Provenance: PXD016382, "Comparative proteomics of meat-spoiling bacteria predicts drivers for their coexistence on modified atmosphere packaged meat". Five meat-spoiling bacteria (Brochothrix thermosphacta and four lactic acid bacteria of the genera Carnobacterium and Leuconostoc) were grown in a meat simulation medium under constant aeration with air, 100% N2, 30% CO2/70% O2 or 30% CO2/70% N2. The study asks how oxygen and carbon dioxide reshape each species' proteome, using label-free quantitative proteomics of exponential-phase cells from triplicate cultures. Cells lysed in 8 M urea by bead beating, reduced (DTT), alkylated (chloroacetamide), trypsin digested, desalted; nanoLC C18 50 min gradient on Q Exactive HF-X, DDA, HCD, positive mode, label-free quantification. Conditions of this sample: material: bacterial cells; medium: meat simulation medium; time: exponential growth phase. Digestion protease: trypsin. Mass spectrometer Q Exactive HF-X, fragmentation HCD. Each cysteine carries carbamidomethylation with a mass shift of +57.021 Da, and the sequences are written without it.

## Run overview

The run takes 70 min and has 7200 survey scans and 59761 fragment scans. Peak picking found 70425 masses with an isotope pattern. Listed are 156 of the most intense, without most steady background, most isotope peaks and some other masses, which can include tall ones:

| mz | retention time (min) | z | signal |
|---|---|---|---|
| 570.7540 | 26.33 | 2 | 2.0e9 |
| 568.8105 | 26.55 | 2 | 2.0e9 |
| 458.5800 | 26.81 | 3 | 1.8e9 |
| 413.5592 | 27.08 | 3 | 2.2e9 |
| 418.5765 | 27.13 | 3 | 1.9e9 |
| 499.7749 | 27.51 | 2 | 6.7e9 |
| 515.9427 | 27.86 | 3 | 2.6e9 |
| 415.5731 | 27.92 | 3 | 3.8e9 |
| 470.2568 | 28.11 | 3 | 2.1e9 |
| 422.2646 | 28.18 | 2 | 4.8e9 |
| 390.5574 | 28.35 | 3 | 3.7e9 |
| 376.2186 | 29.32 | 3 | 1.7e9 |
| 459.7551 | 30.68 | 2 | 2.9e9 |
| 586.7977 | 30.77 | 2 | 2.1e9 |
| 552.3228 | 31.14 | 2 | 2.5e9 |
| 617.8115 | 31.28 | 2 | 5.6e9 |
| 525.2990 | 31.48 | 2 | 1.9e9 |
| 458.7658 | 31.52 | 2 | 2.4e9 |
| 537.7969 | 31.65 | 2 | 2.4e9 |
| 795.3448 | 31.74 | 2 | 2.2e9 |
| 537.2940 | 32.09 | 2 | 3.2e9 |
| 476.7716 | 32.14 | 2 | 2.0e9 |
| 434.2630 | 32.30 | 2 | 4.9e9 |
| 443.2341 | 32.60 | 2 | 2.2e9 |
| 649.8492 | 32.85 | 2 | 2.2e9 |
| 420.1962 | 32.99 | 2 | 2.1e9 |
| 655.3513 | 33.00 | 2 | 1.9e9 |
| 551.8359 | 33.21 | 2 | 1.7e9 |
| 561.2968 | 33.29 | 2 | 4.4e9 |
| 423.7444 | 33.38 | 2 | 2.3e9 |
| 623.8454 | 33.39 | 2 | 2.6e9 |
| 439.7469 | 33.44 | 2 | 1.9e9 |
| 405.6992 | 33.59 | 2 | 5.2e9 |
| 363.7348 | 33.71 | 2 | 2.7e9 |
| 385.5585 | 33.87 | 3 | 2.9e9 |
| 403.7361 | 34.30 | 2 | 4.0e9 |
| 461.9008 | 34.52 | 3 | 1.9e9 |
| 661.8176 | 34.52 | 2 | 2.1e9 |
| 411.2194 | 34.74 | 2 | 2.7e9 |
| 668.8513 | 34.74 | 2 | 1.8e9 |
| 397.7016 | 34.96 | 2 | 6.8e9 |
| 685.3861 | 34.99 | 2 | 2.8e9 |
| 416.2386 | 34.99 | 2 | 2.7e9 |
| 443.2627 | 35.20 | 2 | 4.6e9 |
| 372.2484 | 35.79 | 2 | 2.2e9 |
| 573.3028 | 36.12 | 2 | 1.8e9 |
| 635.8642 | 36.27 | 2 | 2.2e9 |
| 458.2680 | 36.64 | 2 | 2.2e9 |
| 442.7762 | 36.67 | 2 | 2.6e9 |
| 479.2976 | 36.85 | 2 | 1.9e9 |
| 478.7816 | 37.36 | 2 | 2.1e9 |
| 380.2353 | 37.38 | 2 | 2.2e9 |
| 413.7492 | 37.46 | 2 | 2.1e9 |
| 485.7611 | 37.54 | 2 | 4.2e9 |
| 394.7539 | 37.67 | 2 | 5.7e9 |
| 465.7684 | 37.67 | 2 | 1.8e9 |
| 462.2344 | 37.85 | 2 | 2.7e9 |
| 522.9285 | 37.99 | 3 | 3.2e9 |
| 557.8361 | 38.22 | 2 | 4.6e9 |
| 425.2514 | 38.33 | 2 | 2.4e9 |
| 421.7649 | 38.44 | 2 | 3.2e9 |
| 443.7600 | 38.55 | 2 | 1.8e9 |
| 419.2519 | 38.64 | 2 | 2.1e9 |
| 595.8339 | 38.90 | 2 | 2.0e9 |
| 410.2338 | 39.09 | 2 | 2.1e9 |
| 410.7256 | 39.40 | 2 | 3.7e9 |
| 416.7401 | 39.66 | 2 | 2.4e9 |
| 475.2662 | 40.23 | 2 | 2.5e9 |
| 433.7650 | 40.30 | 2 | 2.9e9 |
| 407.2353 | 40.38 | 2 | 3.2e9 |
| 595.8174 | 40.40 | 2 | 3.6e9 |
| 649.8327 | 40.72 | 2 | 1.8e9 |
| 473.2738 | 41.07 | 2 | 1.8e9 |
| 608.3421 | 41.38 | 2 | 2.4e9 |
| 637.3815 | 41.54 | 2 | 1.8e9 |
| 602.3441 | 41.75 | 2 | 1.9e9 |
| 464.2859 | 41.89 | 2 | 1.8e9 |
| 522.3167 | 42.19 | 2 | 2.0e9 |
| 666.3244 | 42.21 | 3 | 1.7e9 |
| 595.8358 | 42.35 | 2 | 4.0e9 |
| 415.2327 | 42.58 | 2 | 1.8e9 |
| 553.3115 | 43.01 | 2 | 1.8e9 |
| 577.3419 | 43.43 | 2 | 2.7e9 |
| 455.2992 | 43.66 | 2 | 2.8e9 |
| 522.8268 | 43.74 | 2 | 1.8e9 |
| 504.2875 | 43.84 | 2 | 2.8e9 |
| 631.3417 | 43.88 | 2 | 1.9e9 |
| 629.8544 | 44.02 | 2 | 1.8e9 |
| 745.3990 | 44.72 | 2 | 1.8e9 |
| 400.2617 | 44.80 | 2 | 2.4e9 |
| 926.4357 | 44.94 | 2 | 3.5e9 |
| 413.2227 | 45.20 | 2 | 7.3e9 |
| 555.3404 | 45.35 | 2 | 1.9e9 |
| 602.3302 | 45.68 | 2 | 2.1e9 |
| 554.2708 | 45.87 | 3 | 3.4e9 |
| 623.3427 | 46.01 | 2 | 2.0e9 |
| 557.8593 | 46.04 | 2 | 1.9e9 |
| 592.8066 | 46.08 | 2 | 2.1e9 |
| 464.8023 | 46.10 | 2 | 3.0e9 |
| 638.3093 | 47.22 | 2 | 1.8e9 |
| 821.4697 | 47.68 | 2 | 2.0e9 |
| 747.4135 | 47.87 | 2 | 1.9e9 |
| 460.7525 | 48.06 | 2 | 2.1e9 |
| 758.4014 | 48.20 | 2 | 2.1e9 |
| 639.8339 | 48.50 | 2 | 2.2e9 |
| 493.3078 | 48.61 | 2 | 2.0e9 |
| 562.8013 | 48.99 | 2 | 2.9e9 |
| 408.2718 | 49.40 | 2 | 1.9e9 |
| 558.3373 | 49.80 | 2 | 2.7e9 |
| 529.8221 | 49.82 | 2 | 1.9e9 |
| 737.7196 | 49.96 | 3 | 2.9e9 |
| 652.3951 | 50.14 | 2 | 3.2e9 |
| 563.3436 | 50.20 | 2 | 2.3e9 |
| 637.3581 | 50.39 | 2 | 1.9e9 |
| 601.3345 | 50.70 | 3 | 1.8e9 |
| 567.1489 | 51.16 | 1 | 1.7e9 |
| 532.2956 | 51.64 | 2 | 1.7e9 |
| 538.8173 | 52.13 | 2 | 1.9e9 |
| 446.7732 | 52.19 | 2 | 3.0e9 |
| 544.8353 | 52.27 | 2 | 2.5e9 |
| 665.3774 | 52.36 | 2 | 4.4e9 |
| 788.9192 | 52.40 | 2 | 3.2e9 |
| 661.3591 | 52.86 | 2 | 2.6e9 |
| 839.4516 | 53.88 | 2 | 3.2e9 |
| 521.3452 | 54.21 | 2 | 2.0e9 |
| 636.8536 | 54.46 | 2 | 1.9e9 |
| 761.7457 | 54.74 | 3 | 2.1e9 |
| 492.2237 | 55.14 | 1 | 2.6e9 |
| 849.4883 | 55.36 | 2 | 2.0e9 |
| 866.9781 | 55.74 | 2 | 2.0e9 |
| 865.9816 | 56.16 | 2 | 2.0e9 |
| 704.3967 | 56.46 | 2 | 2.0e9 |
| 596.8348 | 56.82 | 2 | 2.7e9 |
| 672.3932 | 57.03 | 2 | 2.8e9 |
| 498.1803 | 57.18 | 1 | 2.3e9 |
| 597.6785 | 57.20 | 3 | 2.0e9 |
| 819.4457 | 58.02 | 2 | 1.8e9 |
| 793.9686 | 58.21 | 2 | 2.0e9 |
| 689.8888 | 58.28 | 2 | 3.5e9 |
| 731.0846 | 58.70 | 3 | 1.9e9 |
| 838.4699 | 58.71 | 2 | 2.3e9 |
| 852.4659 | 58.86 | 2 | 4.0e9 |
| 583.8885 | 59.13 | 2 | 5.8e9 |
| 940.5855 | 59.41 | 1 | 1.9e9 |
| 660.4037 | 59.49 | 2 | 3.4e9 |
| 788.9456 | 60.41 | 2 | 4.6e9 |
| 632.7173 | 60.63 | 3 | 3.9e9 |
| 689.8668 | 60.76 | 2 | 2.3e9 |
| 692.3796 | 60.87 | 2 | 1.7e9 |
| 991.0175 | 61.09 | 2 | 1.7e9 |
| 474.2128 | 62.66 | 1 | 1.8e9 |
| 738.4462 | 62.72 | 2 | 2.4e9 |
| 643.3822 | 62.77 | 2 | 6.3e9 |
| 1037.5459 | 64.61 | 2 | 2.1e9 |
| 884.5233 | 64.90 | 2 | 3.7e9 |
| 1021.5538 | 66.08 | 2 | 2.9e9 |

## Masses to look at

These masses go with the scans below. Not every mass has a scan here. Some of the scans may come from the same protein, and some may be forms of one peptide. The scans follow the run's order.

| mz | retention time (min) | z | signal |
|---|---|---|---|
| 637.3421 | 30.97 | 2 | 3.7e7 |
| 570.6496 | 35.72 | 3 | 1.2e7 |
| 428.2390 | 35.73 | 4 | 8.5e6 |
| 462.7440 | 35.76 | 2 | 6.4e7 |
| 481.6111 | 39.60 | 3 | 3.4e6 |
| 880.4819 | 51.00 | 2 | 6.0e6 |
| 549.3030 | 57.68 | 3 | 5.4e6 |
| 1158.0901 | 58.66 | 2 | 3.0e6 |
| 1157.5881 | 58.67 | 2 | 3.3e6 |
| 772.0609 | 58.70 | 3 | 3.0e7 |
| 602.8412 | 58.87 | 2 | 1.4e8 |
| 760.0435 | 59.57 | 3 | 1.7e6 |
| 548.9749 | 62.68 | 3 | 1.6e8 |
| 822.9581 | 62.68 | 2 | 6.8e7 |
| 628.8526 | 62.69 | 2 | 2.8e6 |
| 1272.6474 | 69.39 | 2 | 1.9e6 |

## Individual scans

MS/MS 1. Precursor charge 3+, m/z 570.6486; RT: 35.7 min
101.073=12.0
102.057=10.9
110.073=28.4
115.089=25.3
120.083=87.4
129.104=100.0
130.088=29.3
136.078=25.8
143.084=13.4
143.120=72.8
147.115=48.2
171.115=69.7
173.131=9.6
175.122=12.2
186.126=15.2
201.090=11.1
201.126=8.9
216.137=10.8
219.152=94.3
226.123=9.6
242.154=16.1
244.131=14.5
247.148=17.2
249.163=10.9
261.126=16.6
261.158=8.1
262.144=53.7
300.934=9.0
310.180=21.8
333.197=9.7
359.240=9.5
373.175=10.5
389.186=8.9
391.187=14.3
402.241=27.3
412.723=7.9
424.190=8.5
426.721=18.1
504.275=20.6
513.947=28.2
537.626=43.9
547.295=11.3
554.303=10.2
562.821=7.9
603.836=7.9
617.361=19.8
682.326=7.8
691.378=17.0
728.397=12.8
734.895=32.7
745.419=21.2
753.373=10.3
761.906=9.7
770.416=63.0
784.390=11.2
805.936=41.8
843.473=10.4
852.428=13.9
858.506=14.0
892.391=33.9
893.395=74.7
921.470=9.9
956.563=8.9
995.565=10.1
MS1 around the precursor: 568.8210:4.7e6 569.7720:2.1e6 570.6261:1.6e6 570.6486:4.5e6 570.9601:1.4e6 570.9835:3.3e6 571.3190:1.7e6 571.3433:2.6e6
Ranked matches:
#1 VAASKEEHIQLLEDK, probability 0.99
Fragment ions: y1-H2O at 129.10, a2 at 143.12, b2 at 171.12, y13^2 at 770.42, y2 at 262.14, y1 at 147.12, y14^3 at 537.63, y14^2 at 805.94, y12^2 at 734.90, y1-NH3 at 130.09, immonium H at 110.07, y13^3 at 513.95, int. AA-CO at 115.09, y6 at 745.42, y4 at 504.28, y5 at 617.36, b8^2 at 426.72, y11^2 at 691.38, b3 at 242.15, y2-H2O at 244.13, y3 at 391.19, y7 at 858.51, b8 at 852.43, int. AA at 143.08, y6-NH3 at 728.40, immonium Q at 101.07, b10^2 at 547.30, immonium E at 102.06, int. SK at 216.14, y3-H2O at 373.18, y8 at 995.57, y13-NH3^2 at 761.91, b11^2 at 603.84

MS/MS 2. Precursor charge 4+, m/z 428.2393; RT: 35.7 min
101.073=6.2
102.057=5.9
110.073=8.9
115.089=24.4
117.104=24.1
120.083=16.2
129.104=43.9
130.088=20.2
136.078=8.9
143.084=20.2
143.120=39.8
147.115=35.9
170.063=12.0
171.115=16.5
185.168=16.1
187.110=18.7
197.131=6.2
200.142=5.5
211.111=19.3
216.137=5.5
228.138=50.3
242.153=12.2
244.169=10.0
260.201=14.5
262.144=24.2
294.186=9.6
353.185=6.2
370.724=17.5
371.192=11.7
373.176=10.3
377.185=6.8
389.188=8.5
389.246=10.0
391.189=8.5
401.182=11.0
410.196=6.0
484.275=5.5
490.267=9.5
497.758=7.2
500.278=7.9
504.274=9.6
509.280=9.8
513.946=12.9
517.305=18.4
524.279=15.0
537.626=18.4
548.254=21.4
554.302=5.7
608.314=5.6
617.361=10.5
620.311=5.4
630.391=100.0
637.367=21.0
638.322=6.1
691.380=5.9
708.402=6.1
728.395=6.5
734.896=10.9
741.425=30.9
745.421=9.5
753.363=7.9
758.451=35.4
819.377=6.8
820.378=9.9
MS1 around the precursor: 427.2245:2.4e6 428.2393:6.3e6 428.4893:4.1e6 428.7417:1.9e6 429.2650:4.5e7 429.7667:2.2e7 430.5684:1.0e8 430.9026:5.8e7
The same neutral mass as scan 1, in a different charge state and at about the same time. The peaks in common include that scan's y3, y4, y5, y6, y11^2, y12^2, y13^3 and y14^3.
Ranked matches:
#1 VAASKEEHIQLLEDK, probability 0.99
Fragment ions: y1-H2O at 129.10, a2 at 143.12, y1 at 147.12, y2 at 262.14, y1-NH3 at 130.09, y14^3 at 537.63, b2 at 171.12, y13^3 at 513.95, b3 at 242.15, y12^2 at 734.90, y5 at 617.36, y3-H2O at 373.18, y4 at 504.27, y12^3 at 490.27, y6 at 745.42, immonium H at 110.07, y3 at 391.19, y6-NH3 at 728.40, immonium Q at 101.07, y11^2 at 691.38, immonium E at 102.06

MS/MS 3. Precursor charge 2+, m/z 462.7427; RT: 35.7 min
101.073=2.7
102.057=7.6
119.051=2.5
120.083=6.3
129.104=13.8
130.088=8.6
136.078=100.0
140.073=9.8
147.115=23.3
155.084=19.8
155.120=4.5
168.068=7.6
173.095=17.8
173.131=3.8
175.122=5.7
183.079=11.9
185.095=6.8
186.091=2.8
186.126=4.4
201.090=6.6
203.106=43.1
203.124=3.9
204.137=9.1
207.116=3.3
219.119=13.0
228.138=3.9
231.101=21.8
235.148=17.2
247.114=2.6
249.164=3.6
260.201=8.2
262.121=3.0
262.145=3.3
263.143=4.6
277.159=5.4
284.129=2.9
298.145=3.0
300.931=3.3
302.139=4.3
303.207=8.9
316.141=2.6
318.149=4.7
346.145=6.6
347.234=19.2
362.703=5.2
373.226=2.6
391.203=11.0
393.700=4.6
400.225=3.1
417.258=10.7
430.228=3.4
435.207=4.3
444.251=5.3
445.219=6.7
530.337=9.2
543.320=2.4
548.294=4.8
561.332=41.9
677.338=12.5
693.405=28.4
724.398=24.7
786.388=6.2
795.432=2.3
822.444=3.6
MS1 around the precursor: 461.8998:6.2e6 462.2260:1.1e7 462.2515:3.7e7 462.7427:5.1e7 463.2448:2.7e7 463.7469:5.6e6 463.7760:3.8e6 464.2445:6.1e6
Ranked matches:
#1 EAYVDSLK, probability 0.99
Fragment ions: immonium Y at 136.08, y5 at 561.33, y6 at 724.40, y1 at 147.12, y3 at 347.23, a2 at 173.10, int. YV-CO at 235.15, y1-H2O at 129.10, b2-H2O at 183.08, y1-NH3 at 130.09, y2 at 260.20, a1 at 102.06, b4-H2O at 445.22, b2 at 201.09, b3-H2O at 346.15, y4-H2O at 444.25, y6^2 at 362.70, int. YV at 263.14, int. VDS at 302.14, int. VDS-H2O at 284.13, y5-H2O at 543.32, y7 at 795.43
Apparently also in the isolation window: TEYLNVGK (2+), giving y2 at 204.14, b2 at 231.10, y3 at 303.21, y5 at 530.34, y6 at 693.41, y7 at 822.44

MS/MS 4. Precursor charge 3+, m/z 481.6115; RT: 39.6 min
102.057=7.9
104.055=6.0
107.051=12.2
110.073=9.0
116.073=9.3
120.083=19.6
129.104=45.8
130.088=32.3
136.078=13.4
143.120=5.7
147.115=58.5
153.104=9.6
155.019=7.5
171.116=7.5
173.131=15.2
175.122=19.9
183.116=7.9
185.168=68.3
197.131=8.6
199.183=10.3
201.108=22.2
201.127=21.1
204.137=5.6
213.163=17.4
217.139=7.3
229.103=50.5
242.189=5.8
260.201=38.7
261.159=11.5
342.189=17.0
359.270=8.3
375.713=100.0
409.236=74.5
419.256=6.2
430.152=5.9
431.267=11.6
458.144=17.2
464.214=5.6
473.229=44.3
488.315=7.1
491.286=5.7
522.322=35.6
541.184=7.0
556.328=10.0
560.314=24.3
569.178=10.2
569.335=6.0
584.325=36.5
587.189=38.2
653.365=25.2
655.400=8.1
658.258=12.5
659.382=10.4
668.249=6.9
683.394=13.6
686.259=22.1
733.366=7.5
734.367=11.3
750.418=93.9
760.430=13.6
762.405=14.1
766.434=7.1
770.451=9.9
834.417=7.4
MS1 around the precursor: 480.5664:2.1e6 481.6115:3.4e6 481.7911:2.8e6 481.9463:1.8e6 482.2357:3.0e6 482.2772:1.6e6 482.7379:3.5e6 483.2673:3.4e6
Ranked matches:
#1 ARLDGAVTVEGLNK, probability 0.99
Fragment ions: y1 at 147.12, y1-H2O at 129.10, b6 at 584.33, y1-NH3 at 130.09, y5 at 560.31, y7 at 760.43, b7 at 683.39, y4 at 431.27, y2 at 261.16, y6 at 659.38, a6 at 556.33, a7 at 655.40, immonium E at 102.06, b8-H2O at 766.43

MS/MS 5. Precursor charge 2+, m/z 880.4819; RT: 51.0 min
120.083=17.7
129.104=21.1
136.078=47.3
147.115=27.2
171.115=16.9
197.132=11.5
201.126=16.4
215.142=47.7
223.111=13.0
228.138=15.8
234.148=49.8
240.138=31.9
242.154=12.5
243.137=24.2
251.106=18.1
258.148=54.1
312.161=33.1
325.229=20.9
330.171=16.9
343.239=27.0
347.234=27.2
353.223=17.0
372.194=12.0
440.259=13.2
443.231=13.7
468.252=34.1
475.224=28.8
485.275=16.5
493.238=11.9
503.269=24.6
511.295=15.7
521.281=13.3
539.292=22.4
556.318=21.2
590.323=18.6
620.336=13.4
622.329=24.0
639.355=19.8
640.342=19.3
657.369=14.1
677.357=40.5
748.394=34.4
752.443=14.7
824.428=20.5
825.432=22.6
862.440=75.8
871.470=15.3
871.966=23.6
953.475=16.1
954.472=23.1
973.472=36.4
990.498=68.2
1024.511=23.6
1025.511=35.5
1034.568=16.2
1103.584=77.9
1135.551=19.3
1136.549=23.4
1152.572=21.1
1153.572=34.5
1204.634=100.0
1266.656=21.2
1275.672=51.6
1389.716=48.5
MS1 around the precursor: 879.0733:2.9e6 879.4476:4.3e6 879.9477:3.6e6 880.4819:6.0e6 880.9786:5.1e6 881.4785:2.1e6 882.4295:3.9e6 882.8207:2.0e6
Ranked matches:
#1 LGSLNATLQNASNELSK, probability 0.90
Fragment ions: y11 at 1204.63, y10 at 1103.58, y8 at 862.44, y9 at 990.50, b3 at 258.15, y12 at 1275.67, y2 at 234.15, y13 at 1389.72, int. TL at 215.14, y6 at 677.36, y9-NH3 at 973.47, y7 at 748.39, b5-NH3 at 468.25, b3-H2O at 240.14, y1 at 147.12, y3 at 347.23, parent-NH3^2 at 871.97, b6-NH3 at 539.29, b13-H2O at 1266.66, b6 at 556.32, y1-H2O at 129.10, b7-H2O at 639.36, b7-NH3 at 640.34, y5 at 590.32, b4-H2O at 353.22, b2 at 171.12, b5 at 485.28, int. SL at 201.13, int. LN at 228.14, parent-H2O^2 at 871.47, b8-H2O at 752.44, b7 at 657.37, int. LQ at 242.15, int. GSLN at 372.19, int. TL-H2O at 197.13
Apparently also in the isolation window: EISYIQAEGFSSGELK (2+), giving b2 at 243.14, b3 at 330.17, b4 at 493.24, y6 at 620.34, y8 at 824.43, y9 at 953.48, y10 at 1024.51, y11 at 1152.57

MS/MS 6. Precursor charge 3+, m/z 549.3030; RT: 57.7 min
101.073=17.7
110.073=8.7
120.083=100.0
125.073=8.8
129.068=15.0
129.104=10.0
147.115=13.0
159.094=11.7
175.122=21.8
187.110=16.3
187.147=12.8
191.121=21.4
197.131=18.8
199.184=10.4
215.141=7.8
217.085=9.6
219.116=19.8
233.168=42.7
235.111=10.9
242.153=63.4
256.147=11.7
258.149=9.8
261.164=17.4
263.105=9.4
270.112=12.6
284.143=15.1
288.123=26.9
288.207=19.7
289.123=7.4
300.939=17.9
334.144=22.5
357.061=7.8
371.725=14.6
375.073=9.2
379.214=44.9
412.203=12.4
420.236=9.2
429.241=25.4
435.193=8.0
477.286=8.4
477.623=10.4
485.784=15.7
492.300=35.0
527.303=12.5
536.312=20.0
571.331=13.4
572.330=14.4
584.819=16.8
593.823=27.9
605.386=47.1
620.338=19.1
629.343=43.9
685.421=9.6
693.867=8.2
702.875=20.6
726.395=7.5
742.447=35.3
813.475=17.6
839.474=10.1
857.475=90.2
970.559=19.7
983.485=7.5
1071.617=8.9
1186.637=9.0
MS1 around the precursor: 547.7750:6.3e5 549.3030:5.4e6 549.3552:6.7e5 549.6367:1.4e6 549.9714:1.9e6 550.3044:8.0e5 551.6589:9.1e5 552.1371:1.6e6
Ranked matches:
#1 GALFADTLN(deam)HLIGFR, probability 0.99
Fragment ions: immonium F at 120.08, y7 at 857.48, b3 at 242.15, y5 at 605.39, y3 at 379.21, y11^2 at 629.34, int. LF-CO at 233.17, y6 at 742.45, y4 at 492.30, y10^2 at 593.82, int. ADT at 288.12, y7^2 at 429.24, int. FAD at 334.14, y1 at 175.12, int. FA-CO at 191.12, y12^2 at 702.88, y9^2 at 536.31, int. FA at 219.12, y8 at 970.56, y11-H2O^2 at 620.34, int. TL-H2O at 197.13, a2 at 101.07, int. LF at 261.16, y10-H2O^2 at 584.82, y8^2 at 485.78, b2 at 129.07, y6^2 at 371.73, int. TL-CO at 187.15, int. ADT-H2O at 270.11, y9-H2O^2 at 527.30, int. DT at 217.09, y10 at 1186.64, y9 at 1071.62, immonium H at 110.07, y12-H2O^2 at 693.87, int. FADT at 435.19, int. TL at 215.14

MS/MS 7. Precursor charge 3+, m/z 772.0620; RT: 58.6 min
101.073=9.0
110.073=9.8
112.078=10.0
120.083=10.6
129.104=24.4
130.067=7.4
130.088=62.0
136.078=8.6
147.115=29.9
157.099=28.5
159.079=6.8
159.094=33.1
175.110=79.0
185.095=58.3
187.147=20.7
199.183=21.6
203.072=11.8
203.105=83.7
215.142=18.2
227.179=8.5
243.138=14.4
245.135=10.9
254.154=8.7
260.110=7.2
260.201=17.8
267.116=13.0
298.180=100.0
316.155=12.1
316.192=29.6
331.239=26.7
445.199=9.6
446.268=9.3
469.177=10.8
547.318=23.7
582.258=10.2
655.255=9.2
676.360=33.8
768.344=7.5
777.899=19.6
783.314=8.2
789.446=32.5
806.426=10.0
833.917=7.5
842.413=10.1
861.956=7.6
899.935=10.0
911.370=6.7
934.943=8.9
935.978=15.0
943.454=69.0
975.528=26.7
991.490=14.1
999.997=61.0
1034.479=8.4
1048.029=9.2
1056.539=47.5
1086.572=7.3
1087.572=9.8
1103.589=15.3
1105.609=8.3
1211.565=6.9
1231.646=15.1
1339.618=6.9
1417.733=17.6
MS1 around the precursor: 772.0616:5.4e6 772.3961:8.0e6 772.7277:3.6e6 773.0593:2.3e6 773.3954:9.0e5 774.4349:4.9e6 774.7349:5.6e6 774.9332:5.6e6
Ranked matches:
#1 TTLLSDEHWQQWLETDALK, probability 0.99
Fragment ions: b3-H2O at 298.18, b2 at 203.11, a2 at 175.11, y15^2 at 943.45, y1-NH3 at 130.09, y16^2 at 1000.00, b2-H2O at 185.10, y17^2 at 1056.54, y6 at 676.36, immonium W at 159.09, y7 at 789.45, y1 at 147.12, b3 at 316.19, y8 at 975.53, y3 at 331.24, y1-H2O at 129.10, y5 at 547.32, int. LL-CO at 199.18, int. TL-CO at 187.15, y12^2 at 777.90, int. TL at 215.14, y2 at 260.20, y11 at 1417.73, y9 at 1103.59, y10 at 1231.65, int. LE at 243.14, y16-NH3^2 at 991.49, int. LSD at 316.16, int. SDEH at 469.18, y14^2 at 899.94, immonium H at 110.07, int. LSDE at 445.20, y4 at 446.27, y17-NH3^2 at 1048.03, immonium Q at 101.07, int. LL at 227.18

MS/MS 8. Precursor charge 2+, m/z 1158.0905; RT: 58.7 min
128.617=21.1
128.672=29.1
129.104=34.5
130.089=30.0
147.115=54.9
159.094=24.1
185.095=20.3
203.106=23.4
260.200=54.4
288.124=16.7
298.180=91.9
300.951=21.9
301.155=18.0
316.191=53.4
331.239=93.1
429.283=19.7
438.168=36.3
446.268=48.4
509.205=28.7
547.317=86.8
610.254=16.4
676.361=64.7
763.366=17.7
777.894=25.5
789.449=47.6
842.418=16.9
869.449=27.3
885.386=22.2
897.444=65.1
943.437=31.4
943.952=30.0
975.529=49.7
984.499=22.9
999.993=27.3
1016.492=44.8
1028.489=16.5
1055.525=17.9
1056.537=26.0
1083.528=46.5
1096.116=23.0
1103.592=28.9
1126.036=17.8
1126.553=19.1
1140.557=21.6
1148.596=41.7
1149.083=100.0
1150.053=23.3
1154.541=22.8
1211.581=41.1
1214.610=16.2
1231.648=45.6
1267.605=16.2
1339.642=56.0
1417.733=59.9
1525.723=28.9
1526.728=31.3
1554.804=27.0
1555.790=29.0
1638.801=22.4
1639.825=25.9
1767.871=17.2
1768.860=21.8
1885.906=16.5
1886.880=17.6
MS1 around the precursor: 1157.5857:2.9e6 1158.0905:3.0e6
Ranked matches:
#1 TTLLSDEHWQQWLETDALK picked at isotope +1, probability 0.99
Fragment ions: parent-NH3^2 at 1149.08, y3 at 331.24, b3-H2O at 298.18, y5 at 547.32, b8 at 897.44, y6 at 676.36, y11 at 1417.73, b11 at 1339.64, y1 at 147.12, y2 at 260.20, b3 at 316.19, y8 at 975.53, y4 at 446.27, y7 at 789.45, b9 at 1083.53, y10 at 1231.65, b10 at 1211.58, y1-H2O at 129.10, b12 M+1 at 1526.73, y1-NH3 at 130.09, b12 at 1525.72, y9 at 1103.59, y16^2 at 999.99, a8 at 869.45, y12 at 1554.80, y17^2 at 1056.54, y12^2 at 777.89, immonium W at 159.09, b2 at 203.11, b13 at 1638.80, b14 M+1 at 1768.86, b2-H2O at 185.10, b4 at 429.28, a9 at 1055.53, b12^2 at 763.37, b14 at 1767.87, y13^2 at 842.42, int. TDA at 288.12, y15 at 1885.91, y10-NH3 at 1214.61

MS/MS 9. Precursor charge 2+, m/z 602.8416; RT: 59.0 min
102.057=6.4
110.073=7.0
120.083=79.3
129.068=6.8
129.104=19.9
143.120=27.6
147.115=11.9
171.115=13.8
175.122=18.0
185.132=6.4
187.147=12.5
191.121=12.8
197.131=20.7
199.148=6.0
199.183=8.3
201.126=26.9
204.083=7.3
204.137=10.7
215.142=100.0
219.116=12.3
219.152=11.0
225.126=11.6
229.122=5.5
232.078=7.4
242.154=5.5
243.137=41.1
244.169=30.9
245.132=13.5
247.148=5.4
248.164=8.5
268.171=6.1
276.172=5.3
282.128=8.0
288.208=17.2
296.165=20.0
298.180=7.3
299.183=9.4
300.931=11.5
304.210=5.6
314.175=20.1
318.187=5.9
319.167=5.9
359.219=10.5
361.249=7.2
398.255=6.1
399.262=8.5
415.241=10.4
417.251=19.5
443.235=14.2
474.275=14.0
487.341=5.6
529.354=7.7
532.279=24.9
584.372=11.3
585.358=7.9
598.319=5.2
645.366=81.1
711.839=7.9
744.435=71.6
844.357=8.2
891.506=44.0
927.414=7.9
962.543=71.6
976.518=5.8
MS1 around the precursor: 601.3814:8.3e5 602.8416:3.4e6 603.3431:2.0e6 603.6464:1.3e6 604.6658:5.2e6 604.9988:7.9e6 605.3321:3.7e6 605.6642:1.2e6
Ranked matches:
#1 EIAFVLDELR, probability 0.99
Fragment ions: a2 at 215.14, y5 at 645.37, immonium F at 120.08, y8 at 962.54, y6 at 744.44, y7 at 891.51, b2 at 243.14, int. LD-CO at 201.13, y4 at 532.28, b3 at 314.18, b3-H2O at 296.17, y3 at 417.25, y1 at 175.12, y2 at 288.21, b4-H2O at 443.24, int. AF-CO at 191.12, int. AF at 219.12, b2-H2O at 225.13, int. FV-CO at 219.15, int. IA at 185.13, a1 at 102.06, int. AFV at 318.19, int. LD at 229.12, int. FV at 247.15

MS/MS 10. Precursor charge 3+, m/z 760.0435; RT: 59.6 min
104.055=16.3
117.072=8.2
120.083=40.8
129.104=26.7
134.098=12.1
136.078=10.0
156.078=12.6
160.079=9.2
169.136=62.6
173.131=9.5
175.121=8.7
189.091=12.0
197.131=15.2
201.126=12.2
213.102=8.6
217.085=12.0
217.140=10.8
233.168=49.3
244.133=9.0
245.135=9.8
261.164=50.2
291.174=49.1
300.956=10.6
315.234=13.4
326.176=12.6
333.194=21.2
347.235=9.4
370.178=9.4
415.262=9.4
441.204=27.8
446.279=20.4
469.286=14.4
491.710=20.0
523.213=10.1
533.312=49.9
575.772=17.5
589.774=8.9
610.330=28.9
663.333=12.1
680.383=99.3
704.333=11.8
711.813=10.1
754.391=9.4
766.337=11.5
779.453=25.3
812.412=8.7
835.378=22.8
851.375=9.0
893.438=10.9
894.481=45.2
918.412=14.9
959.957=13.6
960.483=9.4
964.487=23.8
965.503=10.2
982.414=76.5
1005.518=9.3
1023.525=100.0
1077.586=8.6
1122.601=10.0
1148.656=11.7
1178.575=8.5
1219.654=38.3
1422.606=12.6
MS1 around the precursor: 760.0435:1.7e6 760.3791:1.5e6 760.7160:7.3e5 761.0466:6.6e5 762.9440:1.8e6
Ranked matches:
#1 IFMTYDGSANTISTLAHELGH, probability 0.90
Fragment ions: b2 at 261.16, a2 at 233.17, immonium F at 120.08, immonium M at 104.06, y1 at 156.08, y6 at 663.33, y17^2 at 893.44, immonium Y at 136.08, y15^2 at 754.39, y10 at 1077.59, y2 at 213.10

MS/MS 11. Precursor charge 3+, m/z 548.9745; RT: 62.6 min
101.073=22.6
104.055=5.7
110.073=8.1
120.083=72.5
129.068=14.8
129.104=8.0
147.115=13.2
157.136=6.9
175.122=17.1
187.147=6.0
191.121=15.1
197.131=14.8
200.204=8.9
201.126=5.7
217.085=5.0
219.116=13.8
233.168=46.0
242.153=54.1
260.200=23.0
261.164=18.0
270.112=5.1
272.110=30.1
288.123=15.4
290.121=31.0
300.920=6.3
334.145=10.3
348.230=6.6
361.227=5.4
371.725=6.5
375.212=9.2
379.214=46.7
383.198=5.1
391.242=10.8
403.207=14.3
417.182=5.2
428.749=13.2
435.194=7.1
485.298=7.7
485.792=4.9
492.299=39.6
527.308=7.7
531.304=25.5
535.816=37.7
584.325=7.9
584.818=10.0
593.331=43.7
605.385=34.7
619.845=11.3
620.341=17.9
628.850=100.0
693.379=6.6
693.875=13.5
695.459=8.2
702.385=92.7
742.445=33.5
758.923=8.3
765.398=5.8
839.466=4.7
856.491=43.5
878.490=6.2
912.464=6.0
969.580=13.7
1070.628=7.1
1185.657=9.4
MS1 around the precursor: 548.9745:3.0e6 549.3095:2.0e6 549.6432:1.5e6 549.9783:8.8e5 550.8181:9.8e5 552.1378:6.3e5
Compared with scan 6, the neutral mass is about 0.99 Da lighter. The peaks in common include scan 6's b2, b3, y1, y3, y4, y5, y6 and y6^2. Moved by the same mass, divided by the ion's charge: scan 6's y7 to 856.49, y7^2 to 428.75, y8 to 969.58, y9 to 1070.63, y9^2 to 535.82.
Ranked matches:
#1 GALFADTLNHLIGFR, probability 0.99
Fragment ions: y11^2 at 628.85, y12^2 at 702.39, immonium F at 120.08, b3 at 242.15, y3 at 379.21, int. LF-CO at 233.17, y10^2 at 593.33, y7 at 856.49, y4 at 492.30, y9^2 at 535.82, y5 at 605.39, y6 at 742.45, a2 at 101.07, int. LF at 261.16, y11-NH3^2 at 620.34, y1 at 175.12, int. ADT at 288.12, int. FA-CO at 191.12, b2 at 129.07, int. FA at 219.12, y8 at 969.58, y12-NH3^2 at 693.88, y7^2 at 428.75, y11-H2O^2 at 619.85, int. FAD at 334.15, y10-NH3^2 at 584.82, y10 at 1185.66, y13^2 at 758.92, immonium H at 110.07, y10-H2O^2 at 584.33, y9-NH3^2 at 527.31, y9 at 1070.63, int. FADT at 435.19, y12-H2O^2 at 693.38, y6^2 at 371.73, int. ADT-H2O at 270.11, int. DT at 217.09, y7-NH3 at 839.47

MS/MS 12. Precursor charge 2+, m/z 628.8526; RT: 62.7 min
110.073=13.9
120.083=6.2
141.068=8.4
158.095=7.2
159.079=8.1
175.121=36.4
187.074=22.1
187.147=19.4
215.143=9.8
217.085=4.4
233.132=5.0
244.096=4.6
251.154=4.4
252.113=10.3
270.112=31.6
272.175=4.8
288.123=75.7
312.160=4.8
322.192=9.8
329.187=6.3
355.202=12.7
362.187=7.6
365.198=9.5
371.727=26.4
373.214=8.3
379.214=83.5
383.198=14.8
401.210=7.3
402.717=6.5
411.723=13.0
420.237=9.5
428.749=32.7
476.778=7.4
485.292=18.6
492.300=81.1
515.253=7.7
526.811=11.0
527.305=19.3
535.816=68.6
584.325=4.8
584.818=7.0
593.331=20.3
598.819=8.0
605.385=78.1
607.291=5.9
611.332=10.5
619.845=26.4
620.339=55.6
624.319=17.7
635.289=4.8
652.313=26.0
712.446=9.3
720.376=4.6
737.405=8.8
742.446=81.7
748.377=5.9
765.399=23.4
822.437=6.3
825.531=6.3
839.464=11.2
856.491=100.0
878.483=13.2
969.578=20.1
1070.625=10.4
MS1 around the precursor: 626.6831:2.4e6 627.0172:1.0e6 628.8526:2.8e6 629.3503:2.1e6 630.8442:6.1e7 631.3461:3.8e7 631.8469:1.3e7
Relative to scan 11, this peptide measures about 388.21 Da lighter. Recurring here: that scan's y6, y6^2, y7, y7^2, y8, y9, y9^2 and y10^2.
Ranked matches:
#1 ADTLNHLIGFR, probability 0.99
Fragment ions: y7 at 856.49, y3 at 379.21, y6 at 742.45, y4 at 492.30, y5 at 605.39, b3 at 288.12, y9^2 at 535.82, parent-NH3^2 at 620.34, y1 at 175.12, y7^2 at 428.75, b3-H2O at 270.11, y6^2 at 371.73, parent-H2O^2 at 619.85, b6 at 652.31, b7 at 765.40, b2 at 187.07, y10^2 at 593.33, y8 at 969.58, int. TL-CO at 187.15, y9-NH3^2 at 527.31, y8^2 at 485.29, a6 at 624.32, immonium H at 110.07, b8 at 878.48, y7-NH3 at 839.46, y9-H2O^2 at 526.81, y9 at 1070.63, int. NH at 252.11, int. TL at 215.14, y2 at 322.19, y7-NH3^2 at 420.24, int. LNH at 365.20, a7 at 737.41, a4 at 373.21, a2 at 159.08, b5 at 515.25, y3-NH3 at 362.19, y8-NH3^2 at 476.78, b4 at 401.21, y1-NH3 at 158.10, y10-NH3^2 at 584.82, int. TLN at 329.19, immonium F at 120.08, b7-NH3 at 748.38, b6-NH3 at 635.29, y10-H2O^2 at 584.33, int. DT at 217.09, int. HL at 251.15

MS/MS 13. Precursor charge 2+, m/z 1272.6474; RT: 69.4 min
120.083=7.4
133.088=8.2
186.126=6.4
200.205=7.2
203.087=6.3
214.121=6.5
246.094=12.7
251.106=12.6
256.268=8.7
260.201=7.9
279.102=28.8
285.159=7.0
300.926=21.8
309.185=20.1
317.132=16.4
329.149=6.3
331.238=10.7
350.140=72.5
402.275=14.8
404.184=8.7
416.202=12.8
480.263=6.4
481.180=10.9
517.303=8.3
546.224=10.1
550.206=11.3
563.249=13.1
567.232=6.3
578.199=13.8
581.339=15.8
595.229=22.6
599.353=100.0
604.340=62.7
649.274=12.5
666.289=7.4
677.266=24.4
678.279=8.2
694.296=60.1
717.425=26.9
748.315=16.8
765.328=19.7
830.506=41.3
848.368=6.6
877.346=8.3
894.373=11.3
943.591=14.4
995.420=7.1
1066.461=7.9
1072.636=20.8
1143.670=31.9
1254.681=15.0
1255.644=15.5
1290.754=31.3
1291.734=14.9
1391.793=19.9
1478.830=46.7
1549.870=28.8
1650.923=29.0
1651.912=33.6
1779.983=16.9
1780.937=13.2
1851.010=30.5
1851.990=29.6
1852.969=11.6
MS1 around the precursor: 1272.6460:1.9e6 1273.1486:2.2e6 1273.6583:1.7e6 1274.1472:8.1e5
Ranked matches:
#1 DYAMNVAETASTFAEILISDAAIK, probability 0.99
Fragment ions: b3 at 350.14, y6 at 604.34, b6 at 694.30, y14 at 1478.83, y8 at 830.51, y11 at 1143.67, y12 at 1290.75, y18 at 1851.01, y16 at 1650.92, b2 at 279.10, y15 at 1549.87, y7 at 717.43, b6-NH3 at 677.27, b5 at 595.23, y10 at 1072.64, y13 at 1391.79, b7 at 765.33, y17 at 1779.98, b7-NH3 at 748.32, int. AMN at 317.13, y4 at 402.28, y9 at 943.59, b5-NH3 at 578.20, int. AMNV at 416.20, int. MN at 246.09, a2 at 251.11, b8 at 894.37, b4 at 481.18, y3 at 331.24, b8-NH3 at 877.35, y5 at 517.30, y2 at 260.20, b10 at 1066.46, immonium F at 120.08, b9 at 995.42, int. NVA at 285.16, int. NV at 214.12, int. NV-CO at 186.13, int. AM at 203.09, a5 at 567.23

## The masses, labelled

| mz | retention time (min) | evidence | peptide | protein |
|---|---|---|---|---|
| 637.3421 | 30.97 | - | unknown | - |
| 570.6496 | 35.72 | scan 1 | VAASKEEHIQLLEDK | Putative oligoendopeptidase (A0A2X0QEI6) |
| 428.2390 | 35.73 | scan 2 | VAASKEEHIQLLEDK | Putative oligoendopeptidase (A0A2X0QEI6) |
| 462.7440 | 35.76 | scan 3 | EAYVDSLK | Putative oligoendopeptidase (A0A2X0QEI6) |
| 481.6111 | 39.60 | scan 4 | ARLDGAVTVEGLNK | Putative oligoendopeptidase (A0A2X0QEI6) |
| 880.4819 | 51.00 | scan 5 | LGSLNATLQNASNELSK | Putative oligoendopeptidase (A0A2X0QEI6) |
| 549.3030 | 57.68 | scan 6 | GALFADTLN(deam)HLIGFR | Putative oligoendopeptidase (A0A2X0QEI6) |
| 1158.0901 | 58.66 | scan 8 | TTLLSDEHWQQWLETDALK picked at isotope +1 | Putative oligoendopeptidase (A0A2X0QEI6) |
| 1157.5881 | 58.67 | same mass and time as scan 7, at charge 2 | TTLLSDEHWQQWLETDALK | Putative oligoendopeptidase (A0A2X0QEI6) |
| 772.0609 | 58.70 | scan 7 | TTLLSDEHWQQWLETDALK | Putative oligoendopeptidase (A0A2X0QEI6) |
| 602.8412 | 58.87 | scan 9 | EIAFVLDELR | Putative oligoendopeptidase (A0A2X0QEI6) |
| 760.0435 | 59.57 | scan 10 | IFMTYDGSANTISTLAHELGH | Putative oligoendopeptidase (A0A2X0QEI6) |
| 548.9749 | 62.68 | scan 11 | GALFADTLNHLIGFR | Putative oligoendopeptidase (A0A2X0QEI6) |
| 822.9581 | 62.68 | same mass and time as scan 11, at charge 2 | GALFADTLNHLIGFR | Putative oligoendopeptidase (A0A2X0QEI6) |
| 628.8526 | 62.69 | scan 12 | ADTLNHLIGFR | Putative oligoendopeptidase (A0A2X0QEI6) |
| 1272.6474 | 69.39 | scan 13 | DYAMNVAETASTFAEILISDAAIK | Putative oligoendopeptidase (A0A2X0QEI6) |

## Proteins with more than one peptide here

- Scans 1, 2, 3, 4, 5, 6, 7, 8, 9, 10, 11, 12 and 13: 10 peptides of Putative oligoendopeptidase (BTBSAS_110032, A0A2X0QEI6). These scans cover residues 95-111, 113-141, 224-238, 370-390, 406-444, 468-481 and 489-496 of its 595 residues.